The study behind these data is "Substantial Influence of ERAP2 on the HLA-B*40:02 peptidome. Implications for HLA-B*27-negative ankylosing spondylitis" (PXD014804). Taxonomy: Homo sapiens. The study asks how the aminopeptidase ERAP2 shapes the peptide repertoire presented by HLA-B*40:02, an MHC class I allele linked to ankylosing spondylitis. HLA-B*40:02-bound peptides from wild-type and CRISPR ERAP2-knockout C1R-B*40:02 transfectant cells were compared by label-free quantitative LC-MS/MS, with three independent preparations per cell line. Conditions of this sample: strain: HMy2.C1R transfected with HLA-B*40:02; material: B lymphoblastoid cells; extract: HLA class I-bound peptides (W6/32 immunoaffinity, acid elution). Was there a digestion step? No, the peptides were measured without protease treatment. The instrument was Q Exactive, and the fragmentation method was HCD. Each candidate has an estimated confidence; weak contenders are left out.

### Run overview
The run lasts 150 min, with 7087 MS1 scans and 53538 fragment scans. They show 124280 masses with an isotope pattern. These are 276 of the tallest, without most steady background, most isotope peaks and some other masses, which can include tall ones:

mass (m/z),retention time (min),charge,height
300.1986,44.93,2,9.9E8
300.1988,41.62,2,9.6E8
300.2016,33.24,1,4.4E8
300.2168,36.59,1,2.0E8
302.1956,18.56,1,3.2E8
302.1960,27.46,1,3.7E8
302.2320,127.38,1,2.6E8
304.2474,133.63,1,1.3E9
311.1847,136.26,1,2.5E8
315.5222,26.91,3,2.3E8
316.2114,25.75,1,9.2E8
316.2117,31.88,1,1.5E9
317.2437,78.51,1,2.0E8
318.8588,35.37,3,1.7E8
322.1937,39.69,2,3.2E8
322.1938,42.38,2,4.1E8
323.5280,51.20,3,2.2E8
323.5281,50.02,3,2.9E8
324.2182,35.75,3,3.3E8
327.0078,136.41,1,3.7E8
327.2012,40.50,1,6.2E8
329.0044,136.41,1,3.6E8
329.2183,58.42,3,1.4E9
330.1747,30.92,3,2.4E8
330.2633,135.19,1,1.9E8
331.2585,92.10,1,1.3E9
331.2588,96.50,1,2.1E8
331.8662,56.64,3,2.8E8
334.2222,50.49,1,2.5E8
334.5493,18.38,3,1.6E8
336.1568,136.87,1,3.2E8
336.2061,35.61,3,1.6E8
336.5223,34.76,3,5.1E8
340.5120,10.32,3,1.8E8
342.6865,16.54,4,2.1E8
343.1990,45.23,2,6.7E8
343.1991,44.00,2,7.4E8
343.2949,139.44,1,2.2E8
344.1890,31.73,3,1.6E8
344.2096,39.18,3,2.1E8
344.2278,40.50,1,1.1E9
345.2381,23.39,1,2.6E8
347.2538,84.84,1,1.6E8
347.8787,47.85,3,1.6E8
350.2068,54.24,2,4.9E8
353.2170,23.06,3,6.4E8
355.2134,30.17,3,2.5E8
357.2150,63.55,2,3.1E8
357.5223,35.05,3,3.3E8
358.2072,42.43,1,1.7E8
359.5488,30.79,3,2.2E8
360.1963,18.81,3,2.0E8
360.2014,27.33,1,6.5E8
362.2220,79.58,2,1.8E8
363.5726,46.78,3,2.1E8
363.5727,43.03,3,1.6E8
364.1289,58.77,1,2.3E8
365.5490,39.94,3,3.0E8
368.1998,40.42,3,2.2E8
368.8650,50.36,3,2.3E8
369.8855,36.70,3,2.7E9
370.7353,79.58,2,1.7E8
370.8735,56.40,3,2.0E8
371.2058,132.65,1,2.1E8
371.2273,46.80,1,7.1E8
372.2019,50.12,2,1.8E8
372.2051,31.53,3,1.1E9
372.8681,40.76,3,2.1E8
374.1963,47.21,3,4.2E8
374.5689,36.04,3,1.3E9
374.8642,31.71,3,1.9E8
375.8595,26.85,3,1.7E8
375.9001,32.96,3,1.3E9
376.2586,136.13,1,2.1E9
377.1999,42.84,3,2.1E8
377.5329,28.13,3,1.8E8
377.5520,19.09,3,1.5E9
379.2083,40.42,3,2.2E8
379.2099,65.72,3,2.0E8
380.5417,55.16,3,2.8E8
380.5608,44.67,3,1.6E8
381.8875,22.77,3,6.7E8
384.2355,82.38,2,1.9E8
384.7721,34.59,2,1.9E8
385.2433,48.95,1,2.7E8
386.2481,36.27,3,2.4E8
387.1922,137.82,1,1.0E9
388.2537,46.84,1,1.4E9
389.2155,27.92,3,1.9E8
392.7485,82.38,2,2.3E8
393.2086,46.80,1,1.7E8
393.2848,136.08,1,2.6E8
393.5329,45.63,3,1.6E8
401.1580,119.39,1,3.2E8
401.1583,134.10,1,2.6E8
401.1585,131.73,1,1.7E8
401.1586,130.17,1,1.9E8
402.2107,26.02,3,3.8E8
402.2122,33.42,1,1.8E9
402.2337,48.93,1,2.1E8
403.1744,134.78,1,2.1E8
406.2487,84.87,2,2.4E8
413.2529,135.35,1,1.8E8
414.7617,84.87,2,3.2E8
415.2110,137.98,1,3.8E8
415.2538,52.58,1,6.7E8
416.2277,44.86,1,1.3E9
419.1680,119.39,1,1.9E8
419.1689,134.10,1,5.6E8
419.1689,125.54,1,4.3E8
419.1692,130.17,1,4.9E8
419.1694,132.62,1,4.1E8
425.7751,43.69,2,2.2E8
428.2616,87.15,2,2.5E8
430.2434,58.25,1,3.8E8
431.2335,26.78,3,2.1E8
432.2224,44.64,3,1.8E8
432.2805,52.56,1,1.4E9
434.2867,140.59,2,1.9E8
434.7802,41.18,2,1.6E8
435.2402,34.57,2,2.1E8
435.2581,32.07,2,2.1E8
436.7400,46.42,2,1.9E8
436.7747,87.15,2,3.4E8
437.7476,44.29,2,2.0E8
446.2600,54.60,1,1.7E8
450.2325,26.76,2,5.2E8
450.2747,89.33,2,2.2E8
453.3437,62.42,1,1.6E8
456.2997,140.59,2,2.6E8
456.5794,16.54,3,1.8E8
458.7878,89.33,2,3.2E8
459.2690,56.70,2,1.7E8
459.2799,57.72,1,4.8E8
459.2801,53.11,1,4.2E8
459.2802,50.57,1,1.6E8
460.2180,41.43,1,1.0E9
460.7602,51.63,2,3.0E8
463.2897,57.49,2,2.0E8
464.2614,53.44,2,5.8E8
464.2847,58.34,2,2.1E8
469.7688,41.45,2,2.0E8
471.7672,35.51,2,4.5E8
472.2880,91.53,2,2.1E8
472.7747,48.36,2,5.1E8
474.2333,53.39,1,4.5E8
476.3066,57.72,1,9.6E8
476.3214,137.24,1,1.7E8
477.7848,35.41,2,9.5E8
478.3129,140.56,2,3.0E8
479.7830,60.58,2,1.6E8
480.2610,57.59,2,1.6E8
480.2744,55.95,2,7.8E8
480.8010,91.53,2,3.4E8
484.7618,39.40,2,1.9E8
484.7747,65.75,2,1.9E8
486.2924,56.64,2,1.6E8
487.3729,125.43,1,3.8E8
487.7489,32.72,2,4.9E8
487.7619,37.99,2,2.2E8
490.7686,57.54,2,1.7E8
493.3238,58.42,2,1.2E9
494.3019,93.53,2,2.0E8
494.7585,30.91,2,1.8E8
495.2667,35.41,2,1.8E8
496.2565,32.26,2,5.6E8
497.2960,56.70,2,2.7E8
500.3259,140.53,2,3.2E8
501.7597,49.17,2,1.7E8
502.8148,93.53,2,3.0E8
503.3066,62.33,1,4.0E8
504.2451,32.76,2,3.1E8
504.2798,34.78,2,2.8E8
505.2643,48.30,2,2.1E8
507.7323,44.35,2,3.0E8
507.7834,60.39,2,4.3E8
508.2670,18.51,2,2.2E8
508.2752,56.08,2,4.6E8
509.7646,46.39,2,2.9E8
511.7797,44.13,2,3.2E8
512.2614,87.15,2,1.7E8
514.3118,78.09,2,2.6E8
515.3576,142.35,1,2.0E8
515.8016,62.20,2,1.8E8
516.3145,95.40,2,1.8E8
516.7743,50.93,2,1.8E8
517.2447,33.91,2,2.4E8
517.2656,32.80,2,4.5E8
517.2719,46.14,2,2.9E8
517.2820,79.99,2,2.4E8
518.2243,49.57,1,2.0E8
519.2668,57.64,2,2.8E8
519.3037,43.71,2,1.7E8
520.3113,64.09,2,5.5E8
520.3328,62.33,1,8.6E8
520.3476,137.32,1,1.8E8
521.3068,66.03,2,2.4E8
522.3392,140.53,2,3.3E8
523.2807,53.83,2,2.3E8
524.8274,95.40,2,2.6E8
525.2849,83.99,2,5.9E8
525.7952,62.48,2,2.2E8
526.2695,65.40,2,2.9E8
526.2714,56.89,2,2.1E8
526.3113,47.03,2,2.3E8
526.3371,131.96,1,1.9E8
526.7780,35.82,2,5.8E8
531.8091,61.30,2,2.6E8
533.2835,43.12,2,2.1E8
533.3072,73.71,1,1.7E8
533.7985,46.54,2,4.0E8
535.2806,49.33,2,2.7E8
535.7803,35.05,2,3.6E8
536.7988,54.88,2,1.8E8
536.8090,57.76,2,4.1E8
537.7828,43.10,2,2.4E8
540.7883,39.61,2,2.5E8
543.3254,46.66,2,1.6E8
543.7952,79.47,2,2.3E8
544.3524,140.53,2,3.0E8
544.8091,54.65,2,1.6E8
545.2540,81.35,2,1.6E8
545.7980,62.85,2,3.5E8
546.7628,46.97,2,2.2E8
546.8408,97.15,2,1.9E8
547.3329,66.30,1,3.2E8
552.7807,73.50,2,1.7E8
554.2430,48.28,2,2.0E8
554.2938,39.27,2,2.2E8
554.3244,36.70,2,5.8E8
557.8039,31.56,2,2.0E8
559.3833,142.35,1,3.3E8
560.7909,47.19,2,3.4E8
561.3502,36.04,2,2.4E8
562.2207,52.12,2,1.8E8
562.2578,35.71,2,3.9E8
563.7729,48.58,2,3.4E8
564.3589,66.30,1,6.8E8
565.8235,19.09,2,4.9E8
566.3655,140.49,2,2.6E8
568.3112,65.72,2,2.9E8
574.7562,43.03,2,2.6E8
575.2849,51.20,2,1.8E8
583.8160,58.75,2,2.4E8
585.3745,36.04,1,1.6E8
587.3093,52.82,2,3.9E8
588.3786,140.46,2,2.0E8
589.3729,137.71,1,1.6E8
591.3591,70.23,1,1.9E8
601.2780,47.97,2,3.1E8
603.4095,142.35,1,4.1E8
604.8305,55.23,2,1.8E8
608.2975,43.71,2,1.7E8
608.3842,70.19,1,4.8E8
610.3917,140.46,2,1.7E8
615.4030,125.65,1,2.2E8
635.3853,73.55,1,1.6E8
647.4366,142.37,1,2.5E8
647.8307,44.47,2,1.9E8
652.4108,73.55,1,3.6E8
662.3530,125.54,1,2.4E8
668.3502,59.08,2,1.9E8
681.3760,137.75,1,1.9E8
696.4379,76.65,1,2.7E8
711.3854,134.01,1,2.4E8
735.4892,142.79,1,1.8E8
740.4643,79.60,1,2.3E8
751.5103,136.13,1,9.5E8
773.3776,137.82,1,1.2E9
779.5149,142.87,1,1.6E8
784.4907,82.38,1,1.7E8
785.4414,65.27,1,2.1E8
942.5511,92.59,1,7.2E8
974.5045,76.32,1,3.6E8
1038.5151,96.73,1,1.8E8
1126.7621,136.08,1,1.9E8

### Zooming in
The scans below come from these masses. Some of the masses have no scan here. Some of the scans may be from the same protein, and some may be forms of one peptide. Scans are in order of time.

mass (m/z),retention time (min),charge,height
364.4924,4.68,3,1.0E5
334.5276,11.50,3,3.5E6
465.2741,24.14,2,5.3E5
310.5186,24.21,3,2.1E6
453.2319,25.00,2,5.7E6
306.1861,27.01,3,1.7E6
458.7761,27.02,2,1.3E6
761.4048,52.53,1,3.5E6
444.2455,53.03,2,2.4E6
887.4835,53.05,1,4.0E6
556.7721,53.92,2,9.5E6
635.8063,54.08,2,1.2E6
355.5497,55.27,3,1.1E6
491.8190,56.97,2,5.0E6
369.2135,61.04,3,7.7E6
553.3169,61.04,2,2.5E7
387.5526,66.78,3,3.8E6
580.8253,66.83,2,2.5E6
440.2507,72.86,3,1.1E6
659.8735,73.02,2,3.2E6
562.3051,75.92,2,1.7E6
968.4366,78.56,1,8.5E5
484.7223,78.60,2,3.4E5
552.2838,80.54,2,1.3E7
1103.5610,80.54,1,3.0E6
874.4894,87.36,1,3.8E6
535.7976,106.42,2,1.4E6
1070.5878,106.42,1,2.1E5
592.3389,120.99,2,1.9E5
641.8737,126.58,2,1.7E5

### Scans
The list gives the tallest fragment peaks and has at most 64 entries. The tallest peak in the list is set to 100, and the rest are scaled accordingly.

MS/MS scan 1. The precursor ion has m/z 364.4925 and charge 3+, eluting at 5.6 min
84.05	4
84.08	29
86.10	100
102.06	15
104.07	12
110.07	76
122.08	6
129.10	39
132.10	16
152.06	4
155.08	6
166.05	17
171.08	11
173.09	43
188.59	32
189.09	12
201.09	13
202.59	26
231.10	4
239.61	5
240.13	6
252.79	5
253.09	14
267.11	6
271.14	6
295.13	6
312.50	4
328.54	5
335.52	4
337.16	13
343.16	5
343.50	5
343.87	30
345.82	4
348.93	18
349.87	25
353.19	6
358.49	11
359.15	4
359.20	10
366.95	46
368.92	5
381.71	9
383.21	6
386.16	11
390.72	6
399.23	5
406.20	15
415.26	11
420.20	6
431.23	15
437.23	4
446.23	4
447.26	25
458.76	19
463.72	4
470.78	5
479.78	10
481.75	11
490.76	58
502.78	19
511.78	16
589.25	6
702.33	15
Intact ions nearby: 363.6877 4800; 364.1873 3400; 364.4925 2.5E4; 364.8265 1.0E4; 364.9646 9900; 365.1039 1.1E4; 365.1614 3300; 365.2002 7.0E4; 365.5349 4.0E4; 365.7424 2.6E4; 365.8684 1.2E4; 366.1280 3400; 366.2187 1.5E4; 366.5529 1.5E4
Ranking: {"HEHGQLHSM(+15.99)": 0.90}
From: Pre-mRNA-processing factor 40 homolog A (PRPF40A, O75400)
Fragment annotation: 84.05 -> immonium E-H2O, 86.10 -> immonium L/I, 102.06 -> immonium E, 110.07 -> immonium H, 166.05 -> y1, 189.09 -> y2-CH4SO, 202.59 -> b3²⁺, 231.10 -> b4²⁺, 253.09 -> y2, 267.11 -> b2, 295.13 -> b5²⁺, 343.16 -> b6-NH3²⁺, 358.49 -> prec-H2O³⁺, 386.16 -> b3-H2O, 420.20 -> b7²⁺, 463.72 -> b8²⁺, 589.25 -> b5, 702.33 -> b6

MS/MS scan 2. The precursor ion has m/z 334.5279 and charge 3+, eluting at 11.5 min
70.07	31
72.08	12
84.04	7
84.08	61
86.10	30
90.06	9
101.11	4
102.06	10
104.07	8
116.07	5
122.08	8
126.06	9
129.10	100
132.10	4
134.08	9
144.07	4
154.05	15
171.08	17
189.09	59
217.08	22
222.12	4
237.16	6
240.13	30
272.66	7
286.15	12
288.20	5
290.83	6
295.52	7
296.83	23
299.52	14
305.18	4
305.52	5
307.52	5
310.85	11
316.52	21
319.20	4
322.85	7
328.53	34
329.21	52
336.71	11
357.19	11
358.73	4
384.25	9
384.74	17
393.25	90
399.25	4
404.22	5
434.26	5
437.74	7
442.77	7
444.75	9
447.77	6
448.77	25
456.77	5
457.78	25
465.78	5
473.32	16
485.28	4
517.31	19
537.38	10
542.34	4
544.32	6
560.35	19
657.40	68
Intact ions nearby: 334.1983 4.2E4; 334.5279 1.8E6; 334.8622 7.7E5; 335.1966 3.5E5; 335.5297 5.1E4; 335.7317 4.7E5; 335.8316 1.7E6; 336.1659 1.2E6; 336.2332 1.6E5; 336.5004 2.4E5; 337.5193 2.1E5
Ranking: {"SEKPSGKRL": 0.90}
From: BCL-6 corepressor (BCOR, Q6W2J9)
Fragment annotation: 70.07 -> immonium P, 84.04 -> immonium E-H2O, 84.08 -> immonium K-NH3, 86.10 -> immonium L/I, 101.11 -> immonium K, 102.06 -> immonium E, 132.10 -> y1, 189.09 -> a2, 217.08 -> b2, 237.16 -> y4²⁺, 288.20 -> y2, 305.52 -> y8³⁺, 328.53 -> prec-H2O³⁺, 329.21 -> y6²⁺, 384.25 -> y7-H2O²⁺, 384.74 -> y7-NH3²⁺, 393.25 -> y7²⁺, 448.77 -> y8-H2O²⁺, 457.78 -> y8²⁺, 473.32 -> y4, 542.34 -> y5-H2O, 560.35 -> y5, 657.40 -> y6

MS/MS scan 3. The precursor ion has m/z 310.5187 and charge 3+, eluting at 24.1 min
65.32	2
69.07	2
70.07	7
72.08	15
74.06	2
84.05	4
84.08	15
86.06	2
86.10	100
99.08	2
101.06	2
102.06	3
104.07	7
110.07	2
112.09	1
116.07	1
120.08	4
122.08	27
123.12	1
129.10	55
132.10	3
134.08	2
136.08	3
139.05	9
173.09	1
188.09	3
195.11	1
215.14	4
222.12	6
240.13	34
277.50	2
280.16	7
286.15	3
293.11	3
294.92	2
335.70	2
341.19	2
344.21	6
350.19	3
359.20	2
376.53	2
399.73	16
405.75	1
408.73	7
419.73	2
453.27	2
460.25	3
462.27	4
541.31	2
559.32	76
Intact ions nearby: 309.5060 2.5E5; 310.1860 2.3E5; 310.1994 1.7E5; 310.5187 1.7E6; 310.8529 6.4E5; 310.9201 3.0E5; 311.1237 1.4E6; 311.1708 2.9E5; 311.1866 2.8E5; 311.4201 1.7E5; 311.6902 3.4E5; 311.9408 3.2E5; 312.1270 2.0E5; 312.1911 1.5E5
Ranking: {"LEKPSRTV": 0.99}
From: Nitric oxide synthase-interacting protein (NOSIP, Q9Y314)
Fragment annotation: 70.07 -> immonium P, 72.08 -> immonium V, 74.06 -> immonium T, 84.05 -> immonium E-H2O, 84.08 -> immonium K-NH3, 86.10 -> immonium L/I, 102.06 -> immonium E, 112.09 -> immonium R-NH3, 215.14 -> a2, 280.16 -> y5²⁺, 335.70 -> y6-NH3²⁺, 344.21 -> y6²⁺, 399.73 -> y7-H2O²⁺, 408.73 -> y7²⁺, 462.27 -> y4, 541.31 -> y5-H2O, 559.32 -> y5

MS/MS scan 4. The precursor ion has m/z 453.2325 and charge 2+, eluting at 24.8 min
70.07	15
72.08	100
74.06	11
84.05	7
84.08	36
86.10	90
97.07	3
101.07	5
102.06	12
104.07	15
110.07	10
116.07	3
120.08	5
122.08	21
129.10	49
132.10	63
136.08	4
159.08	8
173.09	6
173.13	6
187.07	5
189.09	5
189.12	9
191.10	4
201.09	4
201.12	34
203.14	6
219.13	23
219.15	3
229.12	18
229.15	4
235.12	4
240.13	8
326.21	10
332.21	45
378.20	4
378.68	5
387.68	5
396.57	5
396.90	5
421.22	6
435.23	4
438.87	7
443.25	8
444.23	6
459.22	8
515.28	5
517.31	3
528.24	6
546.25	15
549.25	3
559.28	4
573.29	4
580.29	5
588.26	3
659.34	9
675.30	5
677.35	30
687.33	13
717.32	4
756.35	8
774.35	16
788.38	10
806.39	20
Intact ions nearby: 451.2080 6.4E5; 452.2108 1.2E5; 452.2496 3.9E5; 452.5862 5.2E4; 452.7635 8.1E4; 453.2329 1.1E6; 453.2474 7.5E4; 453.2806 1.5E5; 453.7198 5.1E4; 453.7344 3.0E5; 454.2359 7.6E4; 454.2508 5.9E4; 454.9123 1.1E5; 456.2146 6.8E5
Ranking: {"VEKGTGDSL": 0.99}
From: Serine/arginine-rich splicing factor 11 (SRSF11, Q05519)
Fragment annotation: 72.08 -> immonium V, 74.06 -> immonium T, 84.05 -> immonium E-H2O, 84.08 -> immonium K-NH3, 86.10 -> immonium L/I, 102.06 -> immonium E, 132.10 -> y1, 159.08 -> GT internal, 201.12 -> a2, 219.13 -> y2, 229.12 -> b2, 378.68 -> b8-H2O²⁺, 387.68 -> b8²⁺, 444.23 -> prec-H2O²⁺, 515.28 -> b5, 549.25 -> y6, 659.34 -> y7-H2O, 677.35 -> y7, 687.33 -> b7, 756.35 -> b8-H2O, 788.38 -> y8-H2O, 806.39 -> y8

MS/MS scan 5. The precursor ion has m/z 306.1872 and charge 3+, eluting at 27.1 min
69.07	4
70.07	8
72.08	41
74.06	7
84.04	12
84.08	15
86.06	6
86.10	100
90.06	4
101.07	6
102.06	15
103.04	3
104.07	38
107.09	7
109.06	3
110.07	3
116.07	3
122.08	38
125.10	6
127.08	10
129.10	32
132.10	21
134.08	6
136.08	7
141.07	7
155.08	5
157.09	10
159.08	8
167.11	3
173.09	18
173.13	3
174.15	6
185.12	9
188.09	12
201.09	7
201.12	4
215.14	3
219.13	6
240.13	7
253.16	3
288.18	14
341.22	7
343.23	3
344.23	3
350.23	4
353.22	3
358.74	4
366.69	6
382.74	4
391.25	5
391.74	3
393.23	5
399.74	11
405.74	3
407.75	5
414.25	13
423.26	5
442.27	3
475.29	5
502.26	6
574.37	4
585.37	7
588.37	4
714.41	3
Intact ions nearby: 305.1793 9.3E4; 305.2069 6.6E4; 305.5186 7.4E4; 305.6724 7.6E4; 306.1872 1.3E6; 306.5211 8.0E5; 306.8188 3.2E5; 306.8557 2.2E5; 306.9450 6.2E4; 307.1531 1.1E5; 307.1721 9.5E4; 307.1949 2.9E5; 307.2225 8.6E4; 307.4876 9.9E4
Ranking: {"AEKLKQSL": 0.98}
From: Large ribosomal subunit protein eL38 (RPL38, P63173)
Fragment annotation: 84.04 -> immonium E-H2O, 84.08 -> immonium K-NH3, 86.10 -> immonium L/I, 101.07 -> immonium Q, 102.06 -> immonium E, 132.10 -> y1, 173.09 -> a2, 201.09 -> b2, 201.12 -> y2-H2O, 219.13 -> y2, 350.23 -> y6-NH3²⁺, 358.74 -> y6²⁺, 393.23 -> b7²⁺, 414.25 -> y7-H2O²⁺, 423.26 -> y7²⁺, 442.27 -> b4, 475.29 -> y4, 588.37 -> y5

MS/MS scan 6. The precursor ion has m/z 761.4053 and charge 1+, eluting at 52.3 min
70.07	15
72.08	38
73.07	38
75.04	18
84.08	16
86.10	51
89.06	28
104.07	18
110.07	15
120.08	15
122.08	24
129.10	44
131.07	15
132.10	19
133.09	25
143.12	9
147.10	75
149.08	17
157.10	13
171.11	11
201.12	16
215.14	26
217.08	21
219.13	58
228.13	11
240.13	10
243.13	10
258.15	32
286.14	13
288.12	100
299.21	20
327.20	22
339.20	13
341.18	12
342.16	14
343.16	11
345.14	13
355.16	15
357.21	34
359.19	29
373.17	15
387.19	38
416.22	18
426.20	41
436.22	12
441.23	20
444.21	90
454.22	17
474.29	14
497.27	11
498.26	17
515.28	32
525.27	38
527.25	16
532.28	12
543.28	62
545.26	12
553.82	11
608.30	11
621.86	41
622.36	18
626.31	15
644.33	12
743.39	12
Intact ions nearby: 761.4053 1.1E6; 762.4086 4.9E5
Ranking: {"TDAVGVTV": 0.99}
From: Histone chaperone ASF1B (ASF1B, Q9NVP2)
Fragment annotation: 72.08 -> immonium V, 201.12 -> y2-H2O, 217.08 -> b2, 219.13 -> y2, 228.13 -> AVG internal, 240.13 -> GVT-H2O internal, 258.15 -> GVT internal, 286.14 -> DAV internal, 288.12 -> b3, 327.20 -> AVGV internal, 343.16 -> DAVG internal, 357.21 -> y4-H2O, 359.19 -> a4, 387.19 -> b4, 416.22 -> a5, 426.20 -> b5-H2O, 444.21 -> b5, 474.29 -> y5, 515.28 -> a6, 525.27 -> b6-H2O, 543.28 -> b6, 626.31 -> b7-H2O, 644.33 -> b7, 743.39 -> prec-H2O

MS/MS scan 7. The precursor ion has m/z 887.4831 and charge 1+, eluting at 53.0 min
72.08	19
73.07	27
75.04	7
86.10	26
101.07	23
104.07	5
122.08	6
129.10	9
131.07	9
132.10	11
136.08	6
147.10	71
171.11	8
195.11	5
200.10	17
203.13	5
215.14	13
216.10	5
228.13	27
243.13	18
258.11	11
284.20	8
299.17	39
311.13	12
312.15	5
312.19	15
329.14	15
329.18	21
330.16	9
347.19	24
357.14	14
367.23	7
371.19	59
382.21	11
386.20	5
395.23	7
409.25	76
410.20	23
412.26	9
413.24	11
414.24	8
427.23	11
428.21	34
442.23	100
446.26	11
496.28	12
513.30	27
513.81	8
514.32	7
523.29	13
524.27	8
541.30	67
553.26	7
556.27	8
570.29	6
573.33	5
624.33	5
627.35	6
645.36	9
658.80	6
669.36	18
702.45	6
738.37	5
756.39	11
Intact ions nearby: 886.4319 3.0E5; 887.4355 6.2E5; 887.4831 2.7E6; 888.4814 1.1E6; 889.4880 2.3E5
Ranking: {"IEQAVQSL": 0.99}
From: Actin-related protein 2/3 complex subunit 5-like protein (ARPC5L, Q9BPX5)
Fragment annotation: 72.08 -> immonium V, 86.10 -> immonium L/I, 101.07 -> immonium Q, 132.10 -> y1, 215.14 -> a2, 243.13 -> b2, 299.17 -> QAV internal, 311.13 -> EQA-H2O internal, 329.14 -> EQA internal, 329.18 -> y3-H2O, 347.19 -> y3, 371.19 -> b3, 386.20 -> AVQS internal, 414.24 -> a4, 427.23 -> QAVQ internal, 428.21 -> EQAV internal, 442.23 -> b4, 446.26 -> y4, 513.30 -> a5, 523.29 -> b5-H2O, 524.27 -> b5-NH3, 541.30 -> b5, 645.36 -> y6, 669.36 -> b6, 738.37 -> b7-H2O, 756.39 -> b7

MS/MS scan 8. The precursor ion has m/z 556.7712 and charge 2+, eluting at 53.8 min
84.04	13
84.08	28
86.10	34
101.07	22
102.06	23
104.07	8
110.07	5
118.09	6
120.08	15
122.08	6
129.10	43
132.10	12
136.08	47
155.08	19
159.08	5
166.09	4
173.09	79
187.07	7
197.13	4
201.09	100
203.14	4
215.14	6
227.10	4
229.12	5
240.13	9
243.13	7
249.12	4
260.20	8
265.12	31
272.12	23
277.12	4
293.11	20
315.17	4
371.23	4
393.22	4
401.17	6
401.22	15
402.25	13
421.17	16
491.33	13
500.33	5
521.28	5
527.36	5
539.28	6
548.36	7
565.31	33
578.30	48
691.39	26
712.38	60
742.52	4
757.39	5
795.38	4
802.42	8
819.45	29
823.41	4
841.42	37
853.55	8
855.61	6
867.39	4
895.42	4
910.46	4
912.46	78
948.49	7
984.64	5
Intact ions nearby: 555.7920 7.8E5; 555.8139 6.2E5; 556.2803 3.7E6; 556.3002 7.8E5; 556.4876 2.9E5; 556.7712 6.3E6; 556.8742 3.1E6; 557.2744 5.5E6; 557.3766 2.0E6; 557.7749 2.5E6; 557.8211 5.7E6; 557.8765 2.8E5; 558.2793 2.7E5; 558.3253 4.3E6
Ranking: {"AEAEFYRQV": 0.99}
From: BCL-6 corepressor (BCOR, Q6W2J9)
Fragment annotation: 84.04 -> immonium E-H2O, 101.07 -> immonium Q, 102.06 -> immonium E, 118.09 -> y1, 120.08 -> immonium F, 136.08 -> immonium Y, 173.09 -> a2, 201.09 -> b2, 229.12 -> y2-NH3, 249.12 -> EF-CO internal, 272.12 -> b3, 277.12 -> EF internal, 401.17 -> b4, 402.25 -> y3, 565.31 -> y4, 712.38 -> y5, 823.41 -> y6-H2O, 841.42 -> y6, 867.39 -> b7, 895.42 -> y7-NH3, 912.46 -> y7

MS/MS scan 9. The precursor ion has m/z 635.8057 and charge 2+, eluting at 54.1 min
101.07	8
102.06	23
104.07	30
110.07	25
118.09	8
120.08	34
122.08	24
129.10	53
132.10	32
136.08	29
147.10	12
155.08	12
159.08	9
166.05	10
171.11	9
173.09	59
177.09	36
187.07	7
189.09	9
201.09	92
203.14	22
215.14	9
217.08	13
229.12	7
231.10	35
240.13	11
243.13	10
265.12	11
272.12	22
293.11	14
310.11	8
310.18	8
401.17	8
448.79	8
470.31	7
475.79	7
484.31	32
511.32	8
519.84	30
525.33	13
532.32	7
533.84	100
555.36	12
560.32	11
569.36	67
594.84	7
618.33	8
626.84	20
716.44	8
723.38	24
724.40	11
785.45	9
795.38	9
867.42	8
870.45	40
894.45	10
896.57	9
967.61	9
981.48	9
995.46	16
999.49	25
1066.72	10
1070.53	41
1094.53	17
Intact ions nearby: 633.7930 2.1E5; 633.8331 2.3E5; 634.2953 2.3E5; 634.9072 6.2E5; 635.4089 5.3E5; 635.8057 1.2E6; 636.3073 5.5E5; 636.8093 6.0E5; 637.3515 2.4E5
Against scan 8, this peptide measures about 158.07 Da heavier. Shared peaks include scan 8's b2, b3 and b4. Moved by the same mass: scan 8's y3 to 560.32 (y5 here), y4 to 723.38 (y6 here), y5 to 870.45 (y7 here), y6 to 999.49 (y8 here), y7 to 1070.53 (y9 here).
Ranking: {"AEAEFYRQVSA": 0.99}
From: BCL-6 corepressor (BCOR, Q6W2J9)
Fragment annotation: 101.07 -> immonium Q, 102.06 -> immonium E, 120.08 -> immonium F, 136.08 -> immonium Y, 159.08 -> y2-H2O, 173.09 -> a2, 177.09 -> y2, 201.09 -> b2, 272.12 -> b3, 401.17 -> b4, 560.32 -> y5, 723.38 -> y6, 870.45 -> y7, 981.48 -> y8-H2O, 995.46 -> b8, 999.49 -> y8, 1070.53 -> y9, 1094.53 -> b9

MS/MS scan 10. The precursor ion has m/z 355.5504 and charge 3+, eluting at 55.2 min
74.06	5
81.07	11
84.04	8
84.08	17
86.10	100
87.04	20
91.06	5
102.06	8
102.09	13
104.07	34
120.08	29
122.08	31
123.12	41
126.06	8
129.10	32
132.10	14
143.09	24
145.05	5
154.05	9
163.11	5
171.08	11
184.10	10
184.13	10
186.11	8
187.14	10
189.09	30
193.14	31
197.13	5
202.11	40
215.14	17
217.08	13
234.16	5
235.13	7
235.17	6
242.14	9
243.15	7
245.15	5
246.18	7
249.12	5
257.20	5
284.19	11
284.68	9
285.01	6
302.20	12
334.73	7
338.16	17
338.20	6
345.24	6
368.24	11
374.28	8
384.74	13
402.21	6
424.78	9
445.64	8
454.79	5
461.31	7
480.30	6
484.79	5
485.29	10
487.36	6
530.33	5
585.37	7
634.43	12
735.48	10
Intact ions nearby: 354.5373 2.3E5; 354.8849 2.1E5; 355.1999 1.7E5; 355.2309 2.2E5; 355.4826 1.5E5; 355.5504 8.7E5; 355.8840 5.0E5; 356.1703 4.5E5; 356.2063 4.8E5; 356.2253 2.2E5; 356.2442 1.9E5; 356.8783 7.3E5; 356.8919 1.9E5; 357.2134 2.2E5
Ranking: {"SEITFIKKV": 0.99}
From: Complement C5 (C5, P01031)
Fragment annotation: 74.06 -> immonium T, 84.04 -> immonium E-H2O, 84.08 -> immonium K-NH3, 86.10 -> immonium L/I, 102.06 -> immonium E, 120.08 -> immonium F, 189.09 -> a2, 217.08 -> b2, 246.18 -> y2, 368.24 -> y6²⁺, 374.28 -> y3, 424.78 -> y7²⁺, 480.30 -> y8-H2O²⁺, 487.36 -> y4, 634.43 -> y5, 735.48 -> y6

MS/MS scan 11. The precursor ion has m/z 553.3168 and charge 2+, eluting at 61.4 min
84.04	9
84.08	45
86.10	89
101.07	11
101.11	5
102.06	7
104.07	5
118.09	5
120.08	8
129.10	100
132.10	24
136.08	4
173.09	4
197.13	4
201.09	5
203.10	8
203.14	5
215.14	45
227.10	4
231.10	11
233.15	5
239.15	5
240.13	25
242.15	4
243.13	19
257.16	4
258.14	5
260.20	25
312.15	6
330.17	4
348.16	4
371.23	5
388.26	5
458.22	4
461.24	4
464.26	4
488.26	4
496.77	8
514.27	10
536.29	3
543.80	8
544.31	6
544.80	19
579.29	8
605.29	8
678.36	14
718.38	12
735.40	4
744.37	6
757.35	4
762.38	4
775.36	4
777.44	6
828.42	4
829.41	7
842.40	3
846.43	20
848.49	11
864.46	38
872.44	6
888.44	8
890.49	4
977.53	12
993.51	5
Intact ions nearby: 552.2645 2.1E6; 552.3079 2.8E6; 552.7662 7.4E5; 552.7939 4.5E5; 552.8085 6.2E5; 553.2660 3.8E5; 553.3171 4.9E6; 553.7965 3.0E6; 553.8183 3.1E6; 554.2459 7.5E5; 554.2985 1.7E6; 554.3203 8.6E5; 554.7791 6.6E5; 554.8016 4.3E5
Ranking: {"KEAEFLQKL": 0.99}
From: Putative PIP5K1A and PSMD4-like protein (PIPSL, A2A3N6) (or a close relative)
Fragment annotation: 84.04 -> immonium E-H2O, 84.08 -> immonium K-NH3, 86.10 -> immonium L/I, 101.07 -> immonium Q, 101.11 -> a1, 102.06 -> immonium E, 120.08 -> immonium F, 132.10 -> y1, 240.13 -> b2-H2O, 258.14 -> b2, 260.20 -> y2, 312.15 -> b3-NH3, 348.16 -> AEF internal, 371.23 -> y3-NH3, 388.26 -> y3, 458.22 -> b4, 461.24 -> AEFL internal, 544.31 -> prec-H2O²⁺, 544.80 -> prec-NH3²⁺, 605.29 -> b5, 718.38 -> b6, 828.42 -> b7-H2O, 829.41 -> b7-NH3, 846.43 -> b7, 848.49 -> y7, 977.53 -> y8

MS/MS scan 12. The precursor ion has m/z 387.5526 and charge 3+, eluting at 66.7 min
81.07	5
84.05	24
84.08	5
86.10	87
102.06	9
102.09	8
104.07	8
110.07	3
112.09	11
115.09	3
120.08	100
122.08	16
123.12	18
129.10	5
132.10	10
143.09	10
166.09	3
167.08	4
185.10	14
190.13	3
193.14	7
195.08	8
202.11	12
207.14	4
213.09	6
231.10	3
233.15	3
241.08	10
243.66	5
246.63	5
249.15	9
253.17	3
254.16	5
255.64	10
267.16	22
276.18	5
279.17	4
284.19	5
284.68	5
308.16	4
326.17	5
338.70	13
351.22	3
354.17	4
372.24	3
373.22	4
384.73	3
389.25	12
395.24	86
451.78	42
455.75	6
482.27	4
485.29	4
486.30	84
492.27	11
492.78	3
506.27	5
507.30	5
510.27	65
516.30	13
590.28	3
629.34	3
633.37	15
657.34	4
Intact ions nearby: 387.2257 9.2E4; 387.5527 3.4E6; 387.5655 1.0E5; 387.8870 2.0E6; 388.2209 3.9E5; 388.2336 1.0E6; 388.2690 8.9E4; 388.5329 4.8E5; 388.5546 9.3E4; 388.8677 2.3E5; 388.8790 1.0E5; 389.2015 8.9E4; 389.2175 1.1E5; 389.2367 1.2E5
Ranking: {"EEIRFPRTL": 0.99}
From: RAC-beta serine/threonine-protein kinase (AKT2, P31751) (or a close relative)
Fragment annotation: 84.05 -> immonium E-H2O, 86.10 -> immonium L/I, 102.06 -> a1, 112.09 -> immonium R-NH3, 120.08 -> immonium F, 132.10 -> y1, 231.10 -> a2, 233.15 -> y2, 241.08 -> b2-H2O, 243.66 -> y4²⁺, 254.16 -> PR internal, 255.64 -> b4-H2O²⁺, 354.17 -> b3-H2O, 389.25 -> y3, 395.24 -> y6²⁺, 451.78 -> y7²⁺, 455.75 -> b7-H2O²⁺, 486.30 -> y4, 506.27 -> b8-H2O²⁺, 507.30 -> y8-H2O²⁺, 510.27 -> b4-H2O, 516.30 -> y8²⁺, 633.37 -> y5, 657.34 -> b5-H2O

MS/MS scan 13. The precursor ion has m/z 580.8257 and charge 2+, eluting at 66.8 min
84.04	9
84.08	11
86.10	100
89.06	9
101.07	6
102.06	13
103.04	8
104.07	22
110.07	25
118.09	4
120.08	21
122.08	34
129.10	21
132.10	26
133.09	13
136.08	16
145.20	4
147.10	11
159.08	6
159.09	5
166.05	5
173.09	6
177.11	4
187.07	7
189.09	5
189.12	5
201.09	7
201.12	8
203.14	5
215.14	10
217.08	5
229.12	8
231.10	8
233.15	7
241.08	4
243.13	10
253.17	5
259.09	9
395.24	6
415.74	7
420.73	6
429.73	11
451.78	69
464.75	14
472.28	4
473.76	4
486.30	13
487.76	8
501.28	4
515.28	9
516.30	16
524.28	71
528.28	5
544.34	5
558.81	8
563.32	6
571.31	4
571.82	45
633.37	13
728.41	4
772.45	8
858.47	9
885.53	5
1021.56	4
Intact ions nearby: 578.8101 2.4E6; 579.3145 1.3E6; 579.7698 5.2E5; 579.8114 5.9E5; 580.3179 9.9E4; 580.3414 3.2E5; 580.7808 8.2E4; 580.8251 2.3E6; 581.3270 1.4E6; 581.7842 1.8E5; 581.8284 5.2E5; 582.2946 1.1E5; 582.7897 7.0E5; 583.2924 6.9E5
Same neutral mass as scan 12, in a different charge state and at about the same time. The peaks in common include that scan's y1, y2, y4, y5, y6²⁺, y7²⁺ and y8²⁺.
Ranking: {"EEIRFPRTL": 0.99}
From: RAC-beta serine/threonine-protein kinase (AKT2, P31751) (or a close relative)
Fragment annotation: 84.04 -> immonium E-H2O, 86.10 -> immonium L/I, 102.06 -> a1, 120.08 -> immonium F, 132.10 -> y1, 215.14 -> y2-H2O, 231.10 -> a2, 233.15 -> y2, 241.08 -> b2-H2O, 243.13 -> EI internal, 259.09 -> b2, 395.24 -> y6²⁺, 451.78 -> y7²⁺, 464.75 -> b7²⁺, 486.30 -> y4, 515.28 -> b8²⁺, 516.30 -> y8²⁺, 528.28 -> b4, 571.82 -> prec-H2O²⁺, 633.37 -> y5, 772.45 -> y6-NH3, 885.53 -> y7-NH3

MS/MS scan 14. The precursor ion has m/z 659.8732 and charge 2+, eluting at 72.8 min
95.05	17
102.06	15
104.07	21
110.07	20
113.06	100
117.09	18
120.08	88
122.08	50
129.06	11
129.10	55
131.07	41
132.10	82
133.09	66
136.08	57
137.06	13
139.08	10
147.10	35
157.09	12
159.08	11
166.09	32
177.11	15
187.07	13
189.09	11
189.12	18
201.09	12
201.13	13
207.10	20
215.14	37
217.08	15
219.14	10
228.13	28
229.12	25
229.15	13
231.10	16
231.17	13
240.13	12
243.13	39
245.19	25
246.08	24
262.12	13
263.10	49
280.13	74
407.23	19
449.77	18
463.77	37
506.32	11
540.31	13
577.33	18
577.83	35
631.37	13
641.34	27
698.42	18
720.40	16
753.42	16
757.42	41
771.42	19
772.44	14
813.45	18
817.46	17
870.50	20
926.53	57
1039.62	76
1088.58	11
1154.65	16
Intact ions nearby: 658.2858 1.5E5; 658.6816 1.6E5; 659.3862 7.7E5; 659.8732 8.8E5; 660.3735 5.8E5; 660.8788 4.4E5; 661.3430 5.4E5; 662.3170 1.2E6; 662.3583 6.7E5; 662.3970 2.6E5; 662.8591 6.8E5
Ranking: {"KEKVNVDIINF": 0.99}
From: Putative PIP5K1A and PSMD4-like protein (PIPSL, A2A3N6) (or a close relative)
Fragment annotation: 102.06 -> immonium E, 120.08 -> immonium F, 166.09 -> y1, 240.13 -> b2-H2O, 262.12 -> y2-H2O, 263.10 -> y2-NH3, 280.13 -> y2, 407.23 -> b7²⁺, 463.77 -> b8²⁺, 577.33 -> b10²⁺, 698.42 -> b6, 813.45 -> b7, 926.53 -> b8, 1039.62 -> b9

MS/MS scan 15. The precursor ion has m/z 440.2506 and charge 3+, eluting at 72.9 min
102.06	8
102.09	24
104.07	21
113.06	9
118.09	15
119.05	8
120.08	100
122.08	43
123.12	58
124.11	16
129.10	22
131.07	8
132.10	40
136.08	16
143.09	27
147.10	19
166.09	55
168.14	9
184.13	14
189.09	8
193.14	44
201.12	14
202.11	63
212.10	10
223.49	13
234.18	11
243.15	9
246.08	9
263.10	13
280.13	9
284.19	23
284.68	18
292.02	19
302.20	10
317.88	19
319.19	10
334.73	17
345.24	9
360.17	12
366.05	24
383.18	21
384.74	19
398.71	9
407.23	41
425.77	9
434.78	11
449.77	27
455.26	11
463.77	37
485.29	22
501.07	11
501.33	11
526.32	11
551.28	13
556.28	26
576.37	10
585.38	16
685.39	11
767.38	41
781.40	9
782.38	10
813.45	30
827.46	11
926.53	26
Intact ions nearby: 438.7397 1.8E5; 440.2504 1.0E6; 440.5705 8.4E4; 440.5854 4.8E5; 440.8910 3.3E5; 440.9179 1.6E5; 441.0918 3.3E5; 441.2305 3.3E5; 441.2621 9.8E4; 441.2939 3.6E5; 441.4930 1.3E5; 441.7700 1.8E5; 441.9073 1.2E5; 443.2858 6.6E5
Same neutral mass as scan 14, in a different charge state and at about the same time. Shared peaks include that scan's b7, b7²⁺, b8, b8²⁺, y1 and y2.
Ranking: {"KEKVNVDIINF": 0.90}
From: Putative PIP5K1A and PSMD4-like protein (PIPSL, A2A3N6) (or a close relative)
Fragment annotation: 102.06 -> immonium E, 120.08 -> immonium F, 166.09 -> y1, 263.10 -> y2-NH3, 280.13 -> y2, 398.71 -> b7-NH3²⁺, 407.23 -> b7²⁺, 455.26 -> b8-NH3²⁺, 463.77 -> b8²⁺, 813.45 -> b7, 926.53 -> b8

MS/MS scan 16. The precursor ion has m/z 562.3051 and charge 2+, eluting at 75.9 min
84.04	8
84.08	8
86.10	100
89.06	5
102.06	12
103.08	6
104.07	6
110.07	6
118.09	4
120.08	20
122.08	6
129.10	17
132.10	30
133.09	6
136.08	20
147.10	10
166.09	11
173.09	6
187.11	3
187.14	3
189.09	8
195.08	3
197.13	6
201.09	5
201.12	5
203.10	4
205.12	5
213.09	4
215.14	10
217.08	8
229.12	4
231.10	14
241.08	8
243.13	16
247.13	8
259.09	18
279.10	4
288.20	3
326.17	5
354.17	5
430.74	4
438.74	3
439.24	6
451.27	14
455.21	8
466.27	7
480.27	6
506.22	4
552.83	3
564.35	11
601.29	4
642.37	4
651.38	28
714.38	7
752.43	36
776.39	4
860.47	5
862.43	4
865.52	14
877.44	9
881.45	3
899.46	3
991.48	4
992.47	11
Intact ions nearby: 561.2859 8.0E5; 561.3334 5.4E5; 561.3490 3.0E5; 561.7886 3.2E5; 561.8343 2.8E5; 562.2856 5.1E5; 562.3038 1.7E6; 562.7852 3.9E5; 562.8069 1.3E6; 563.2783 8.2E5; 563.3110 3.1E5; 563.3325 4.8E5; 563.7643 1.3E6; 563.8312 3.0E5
Ranking: {"EEITSIYRL": 0.99}
From: GPI inositol-deacylase (PGAP1, Q75T13)
Fragment annotation: 84.04 -> immonium E-H2O, 86.10 -> immonium L/I, 102.06 -> a1, 132.10 -> y1, 136.08 -> immonium Y, 187.14 -> IT-CO internal, 189.09 -> TS internal, 197.13 -> IT-H2O internal, 201.12 -> SI internal, 215.14 -> IT internal, 231.10 -> a2, 241.08 -> b2-H2O, 243.13 -> EI internal, 259.09 -> b2, 288.20 -> y2, 354.17 -> b3-H2O, 451.27 -> y3, 455.21 -> b4-H2O, 564.35 -> y4, 651.38 -> y5, 752.43 -> y6, 865.52 -> y7

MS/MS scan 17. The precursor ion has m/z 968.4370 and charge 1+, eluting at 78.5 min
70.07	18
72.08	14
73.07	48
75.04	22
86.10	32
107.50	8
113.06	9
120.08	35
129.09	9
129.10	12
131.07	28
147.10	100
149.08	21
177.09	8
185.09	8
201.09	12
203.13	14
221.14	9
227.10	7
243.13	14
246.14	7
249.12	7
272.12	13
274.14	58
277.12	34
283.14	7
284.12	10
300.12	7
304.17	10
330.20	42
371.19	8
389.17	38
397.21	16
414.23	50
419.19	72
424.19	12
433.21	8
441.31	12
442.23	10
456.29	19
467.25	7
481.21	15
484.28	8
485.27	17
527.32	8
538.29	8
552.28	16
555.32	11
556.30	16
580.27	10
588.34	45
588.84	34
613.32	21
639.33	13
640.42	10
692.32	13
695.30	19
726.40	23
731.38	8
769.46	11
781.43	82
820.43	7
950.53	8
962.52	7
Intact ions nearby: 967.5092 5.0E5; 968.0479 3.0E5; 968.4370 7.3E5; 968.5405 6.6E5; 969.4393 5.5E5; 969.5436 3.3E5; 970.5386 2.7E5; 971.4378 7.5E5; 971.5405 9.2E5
Ranking: {"FEFGVDPSA": 0.99}
From: Putative PIP5K1A and PSMD4-like protein (PIPSL, A2A3N6) (or a close relative)
Fragment annotation: 70.07 -> immonium P, 72.08 -> immonium V, 120.08 -> immonium F, 177.09 -> y2, 249.12 -> a2, 272.12 -> GVD internal, 274.14 -> y3, 277.12 -> b2, 300.12 -> DPS internal, 304.17 -> FGV internal, 389.17 -> y4, 419.19 -> FGVD internal, 424.19 -> b3, 433.21 -> EFGV internal, 481.21 -> b4, 552.28 -> a5, 580.27 -> b5, 692.32 -> y7, 695.30 -> b6

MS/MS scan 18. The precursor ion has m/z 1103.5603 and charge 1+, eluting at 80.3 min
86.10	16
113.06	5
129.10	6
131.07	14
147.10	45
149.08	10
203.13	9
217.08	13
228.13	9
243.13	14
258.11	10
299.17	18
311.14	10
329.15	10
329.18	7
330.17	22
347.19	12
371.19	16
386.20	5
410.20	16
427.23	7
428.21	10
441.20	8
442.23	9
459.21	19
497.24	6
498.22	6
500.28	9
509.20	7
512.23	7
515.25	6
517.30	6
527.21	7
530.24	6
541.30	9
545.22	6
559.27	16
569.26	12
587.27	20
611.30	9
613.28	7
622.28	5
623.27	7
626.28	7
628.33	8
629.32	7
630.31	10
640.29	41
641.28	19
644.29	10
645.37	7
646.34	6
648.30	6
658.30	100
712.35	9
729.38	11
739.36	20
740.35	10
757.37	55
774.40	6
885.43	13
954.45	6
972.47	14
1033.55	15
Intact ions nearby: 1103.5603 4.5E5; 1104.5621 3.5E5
Compared with scan 7, the neutral mass is about 216.08 Da heavier. Recurring here: scan 7's y3. Shifted by that mass: that scan's b2 to 459.21 (b4 here), b3 to 587.27 (b5 here), b4 to 658.30 (b6 here), b5 to 757.37 (b7 here), b6 to 885.43 (b8 here).
Ranking: {"SEIEQAVQSL": 0.99}
From: Actin-related protein 2/3 complex subunit 5-like protein (ARPC5L, Q9BPX5)
Fragment annotation: 86.10 -> immonium L/I, 217.08 -> b2, 228.13 -> VQ internal, 243.13 -> EI internal, 258.11 -> EQ internal, 299.17 -> QAV internal, 311.14 -> EQA-H2O internal, 329.15 -> EQA internal, 329.18 -> y3-H2O, 330.17 -> b3, 347.19 -> y3, 371.19 -> IEQ internal, 386.20 -> AVQS internal, 427.23 -> QAVQ internal, 428.21 -> EQAV internal, 442.23 -> IEQA internal, 459.21 -> b4, 517.30 -> y5, 559.27 -> a5, 569.26 -> b5-H2O, 587.27 -> b5, 628.33 -> y6-NH3, 630.31 -> a6, 640.29 -> b6-H2O, 641.28 -> b6-NH3, 658.30 -> b6, 729.38 -> a7, 739.36 -> b7-H2O, 740.35 -> b7-NH3, 757.37 -> b7, 774.40 -> y7, 885.43 -> b8, 954.45 -> b9-H2O, 972.47 -> b9

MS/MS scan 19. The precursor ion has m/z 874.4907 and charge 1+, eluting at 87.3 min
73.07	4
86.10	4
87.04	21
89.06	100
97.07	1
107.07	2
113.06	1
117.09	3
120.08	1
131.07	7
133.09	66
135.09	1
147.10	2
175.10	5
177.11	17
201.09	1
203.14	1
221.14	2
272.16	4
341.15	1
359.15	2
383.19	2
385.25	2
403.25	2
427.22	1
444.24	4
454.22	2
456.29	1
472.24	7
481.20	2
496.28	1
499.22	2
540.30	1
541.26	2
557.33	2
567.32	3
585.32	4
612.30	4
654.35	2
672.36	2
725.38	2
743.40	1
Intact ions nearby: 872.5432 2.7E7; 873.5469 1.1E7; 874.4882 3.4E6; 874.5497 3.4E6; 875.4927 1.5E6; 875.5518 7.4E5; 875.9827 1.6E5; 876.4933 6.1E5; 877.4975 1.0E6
Ranking: {"EQTIISAL": 0.55, "AETGLLSAI": 0.25}
The fragments do not clearly separate these candidates.
Fragment annotation (first sequence): 86.10 -> immonium L/I, 203.14 -> y2, 272.16 -> y3-H2O, 359.15 -> b3, 385.25 -> y4-H2O, 403.25 -> y4, 444.24 -> a4, 454.22 -> b4-H2O, 472.24 -> b4, 557.33 -> a5, 567.32 -> b5-H2O, 585.32 -> b5, 654.35 -> b6-H2O, 672.36 -> b6, 725.38 -> b7-H2O, 743.40 -> b7

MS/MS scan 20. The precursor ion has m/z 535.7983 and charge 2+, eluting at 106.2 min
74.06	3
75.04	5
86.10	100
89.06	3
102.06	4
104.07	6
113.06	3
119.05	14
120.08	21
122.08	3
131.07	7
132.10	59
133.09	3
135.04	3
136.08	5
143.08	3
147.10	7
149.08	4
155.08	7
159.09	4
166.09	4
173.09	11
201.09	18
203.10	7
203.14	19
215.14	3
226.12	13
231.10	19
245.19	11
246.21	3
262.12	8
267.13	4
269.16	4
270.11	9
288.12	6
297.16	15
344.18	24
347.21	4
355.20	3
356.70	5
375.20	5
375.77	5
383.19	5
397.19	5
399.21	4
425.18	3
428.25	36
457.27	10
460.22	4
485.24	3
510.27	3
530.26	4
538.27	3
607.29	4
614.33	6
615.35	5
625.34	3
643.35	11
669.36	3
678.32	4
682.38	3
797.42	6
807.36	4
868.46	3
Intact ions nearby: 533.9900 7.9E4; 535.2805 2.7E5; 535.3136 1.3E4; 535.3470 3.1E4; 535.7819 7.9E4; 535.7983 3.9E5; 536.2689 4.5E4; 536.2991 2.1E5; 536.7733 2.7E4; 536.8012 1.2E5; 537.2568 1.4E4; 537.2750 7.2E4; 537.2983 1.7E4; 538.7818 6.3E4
Ranking: {"TELLWPGAAL": 0.99}
From: Linker for activation of T-cells family member 2 (LAT2, Q9GZY6)
Fragment annotation: 74.06 -> a1, 86.10 -> immonium L/I, 102.06 -> immonium E, 132.10 -> y1, 143.08 -> AA internal, 155.08 -> PG internal, 159.09 -> immonium W, 203.10 -> a2, 203.14 -> y2, 226.12 -> PGA internal, 231.10 -> b2, 297.16 -> PGAA internal, 344.18 -> b3, 428.25 -> y5, 457.27 -> b4, 614.33 -> y6, 615.35 -> a5, 643.35 -> b5, 797.42 -> b7, 868.46 -> b8

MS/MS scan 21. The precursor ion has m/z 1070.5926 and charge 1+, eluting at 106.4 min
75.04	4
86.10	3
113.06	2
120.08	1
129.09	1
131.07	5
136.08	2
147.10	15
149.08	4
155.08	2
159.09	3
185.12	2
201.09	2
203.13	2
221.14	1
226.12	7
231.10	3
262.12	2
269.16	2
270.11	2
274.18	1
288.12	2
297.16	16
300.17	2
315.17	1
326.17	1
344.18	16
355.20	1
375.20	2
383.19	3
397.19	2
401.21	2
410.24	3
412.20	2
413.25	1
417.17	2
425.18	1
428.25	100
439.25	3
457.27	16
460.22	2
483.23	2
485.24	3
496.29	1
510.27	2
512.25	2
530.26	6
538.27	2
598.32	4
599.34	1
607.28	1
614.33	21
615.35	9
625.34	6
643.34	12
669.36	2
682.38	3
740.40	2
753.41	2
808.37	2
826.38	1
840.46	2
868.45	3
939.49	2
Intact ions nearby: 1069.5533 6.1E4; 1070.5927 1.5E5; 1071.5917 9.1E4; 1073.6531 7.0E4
The same neutral mass as scan 20, in a different charge state and at about the same time. The peaks in common include that scan's b2, b3, b4, b5, b8, y5 and y6.
Ranking: {"TELLWPGAAL": 0.99}
From: Linker for activation of T-cells family member 2 (LAT2, Q9GZY6)
Fragment annotation: 86.10 -> immonium L/I, 155.08 -> PG internal, 159.09 -> immonium W, 226.12 -> PGA internal, 231.10 -> b2, 274.18 -> y3, 297.16 -> PGAA internal, 300.17 -> LW internal, 344.18 -> b3, 412.20 -> WPGA internal, 413.25 -> LLW internal, 428.25 -> y5, 457.27 -> b4, 614.33 -> y6, 615.35 -> a5, 625.34 -> b5-H2O, 643.34 -> b5, 740.40 -> b6, 840.46 -> a8, 868.45 -> b8, 939.49 -> b9

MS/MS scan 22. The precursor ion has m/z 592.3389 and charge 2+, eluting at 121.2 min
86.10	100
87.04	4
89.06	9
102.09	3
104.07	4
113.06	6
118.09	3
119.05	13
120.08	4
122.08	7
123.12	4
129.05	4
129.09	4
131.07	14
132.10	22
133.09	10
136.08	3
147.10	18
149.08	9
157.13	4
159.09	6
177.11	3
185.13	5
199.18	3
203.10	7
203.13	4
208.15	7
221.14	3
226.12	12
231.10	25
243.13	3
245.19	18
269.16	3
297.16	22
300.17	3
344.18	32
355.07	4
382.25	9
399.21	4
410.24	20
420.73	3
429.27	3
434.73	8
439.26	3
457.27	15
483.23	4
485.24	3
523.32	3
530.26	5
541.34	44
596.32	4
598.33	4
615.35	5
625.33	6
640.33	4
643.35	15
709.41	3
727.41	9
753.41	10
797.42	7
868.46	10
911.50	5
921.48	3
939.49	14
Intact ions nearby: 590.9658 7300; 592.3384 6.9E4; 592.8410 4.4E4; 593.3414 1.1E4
Relative to scan 21, this peptide measures about 113.08 Da heavier. The peaks in common include scan 21's b2, b3, b4, b5, b8 and b9. Moved by the same mass: scan 21's y5 to 541.34 (y6 here), y6 to 727.41 (y7 here).
Ranking: {"TELLWPGAALL": 0.99}
From: Linker for activation of T-cells family member 2 (LAT2, Q9GZY6)
Fragment annotation: 86.10 -> immonium L/I, 132.10 -> y1, 159.09 -> immonium W, 203.10 -> a2, 226.12 -> PGA internal, 231.10 -> b2, 243.13 -> EL internal, 245.19 -> y2, 297.16 -> PGAA internal, 300.17 -> LW internal, 344.18 -> b3, 410.24 -> PGAAL internal, 429.27 -> a4, 439.26 -> b4-H2O, 457.27 -> b4, 541.34 -> y6, 615.35 -> a5, 625.33 -> b5-H2O, 643.35 -> b5, 727.41 -> y7, 797.42 -> b7, 868.46 -> b8, 911.50 -> a9, 921.48 -> b9-H2O, 939.49 -> b9

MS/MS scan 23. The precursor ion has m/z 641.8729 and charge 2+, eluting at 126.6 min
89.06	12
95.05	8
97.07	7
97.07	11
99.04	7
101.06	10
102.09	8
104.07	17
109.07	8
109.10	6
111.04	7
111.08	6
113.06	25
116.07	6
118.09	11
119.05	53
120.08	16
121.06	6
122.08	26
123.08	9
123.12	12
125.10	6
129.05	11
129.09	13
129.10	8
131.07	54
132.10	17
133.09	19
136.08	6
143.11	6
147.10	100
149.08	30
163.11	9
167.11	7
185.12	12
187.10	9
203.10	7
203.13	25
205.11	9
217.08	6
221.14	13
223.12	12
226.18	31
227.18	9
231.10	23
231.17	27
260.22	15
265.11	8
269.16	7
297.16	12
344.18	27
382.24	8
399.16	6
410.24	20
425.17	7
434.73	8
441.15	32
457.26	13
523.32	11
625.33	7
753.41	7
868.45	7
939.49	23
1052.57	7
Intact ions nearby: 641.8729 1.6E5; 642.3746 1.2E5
Against scan 22, the neutral mass is about 99.07 Da heavier. Shared peaks include scan 22's b2, b3, b4, b8 and b9. Moved by the same mass: scan 22's y1 to 231.17 (y2 here).
Ranking: {"TELLWPGAALLV": 0.99}
From: Linker for activation of T-cells family member 2 (LAT2, Q9GZY6)
Fragment annotation: 118.09 -> y1, 203.10 -> a2, 231.10 -> b2, 231.17 -> y2, 344.18 -> b3, 457.26 -> b4, 625.33 -> b5-H2O, 868.45 -> b8, 939.49 -> b9, 1052.57 -> b10

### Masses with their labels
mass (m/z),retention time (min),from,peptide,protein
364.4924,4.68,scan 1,HEHGQLHSM(+15.99),PRPF40A
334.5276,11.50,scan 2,SEKPSGKRL,BCOR
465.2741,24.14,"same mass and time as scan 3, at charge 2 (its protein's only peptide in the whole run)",LEKPSRTV,NOSIP (rests on one peptide)
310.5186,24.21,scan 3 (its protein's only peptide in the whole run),LEKPSRTV,NOSIP (rests on one peptide)
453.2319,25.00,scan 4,VEKGTGDSL,SRSF11
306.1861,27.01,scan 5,AEKLKQSL,RPL38
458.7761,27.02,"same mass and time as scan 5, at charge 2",AEKLKQSL,RPL38
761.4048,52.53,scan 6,TDAVGVTV,ASF1B
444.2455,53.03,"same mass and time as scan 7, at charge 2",IEQAVQSL,ARPC5L
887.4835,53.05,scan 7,IEQAVQSL,ARPC5L
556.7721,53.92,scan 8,AEAEFYRQV,BCOR
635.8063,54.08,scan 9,AEAEFYRQVSA,BCOR
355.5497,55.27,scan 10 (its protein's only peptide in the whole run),SEITFIKKV,C5 (rests on one peptide)
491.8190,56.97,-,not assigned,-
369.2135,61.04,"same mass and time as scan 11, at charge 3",KEAEFLQKL,PIPSL (or a close relative)
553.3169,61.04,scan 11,KEAEFLQKL,PIPSL (or a close relative)
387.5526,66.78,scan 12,EEIRFPRTL,AKT2 (or a close relative)
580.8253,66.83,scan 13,EEIRFPRTL,AKT2 (or a close relative)
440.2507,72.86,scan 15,KEKVNVDIINF,PIPSL (or a close relative)
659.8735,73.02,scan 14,KEKVNVDIINF,PIPSL (or a close relative)
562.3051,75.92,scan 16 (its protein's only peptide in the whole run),EEITSIYRL,PGAP1 (rests on one peptide)
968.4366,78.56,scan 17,FEFGVDPSA,PIPSL (or a close relative)
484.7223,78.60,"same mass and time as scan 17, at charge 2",FEFGVDPSA,PIPSL (or a close relative)
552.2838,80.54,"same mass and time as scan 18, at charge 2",SEIEQAVQSL,ARPC5L
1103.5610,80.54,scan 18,SEIEQAVQSL,ARPC5L
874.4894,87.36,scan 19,EQTIISAL (uncertain),-
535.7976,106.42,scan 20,TELLWPGAAL,LAT2
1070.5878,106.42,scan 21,TELLWPGAAL,LAT2
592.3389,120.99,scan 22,TELLWPGAALL,LAT2
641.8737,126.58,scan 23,TELLWPGAALLV,LAT2

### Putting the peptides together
- Scans 2, 8 and 9: 3 peptides of BCL-6 corepressor (BCOR, Q6W2J9). These scans cover residues 1354-1362 and 1693-1703 of its 1755 residues.
- Scans 7 and 18: 2 peptides of Actin-related protein 2/3 complex subunit 5-like protein (ARPC5L, Q9BPX5). These scans cover residues 91-100 of its 153 residues.
- Scans 11, 14, 15 and 17: 3 peptides of Putative PIP5K1A and PSMD4-like protein (PIPSL, A2A3N6). These scans cover residues 146-154, 618-628 and 689-697 of its 862 residues. Each could also come from a close relative.
- Scans 20, 21, 22 and 23: 3 peptides of Linker for activation of T-cells family member 2 (LAT2, Q9GZY6). These scans cover residues 5-16 of its 243 residues.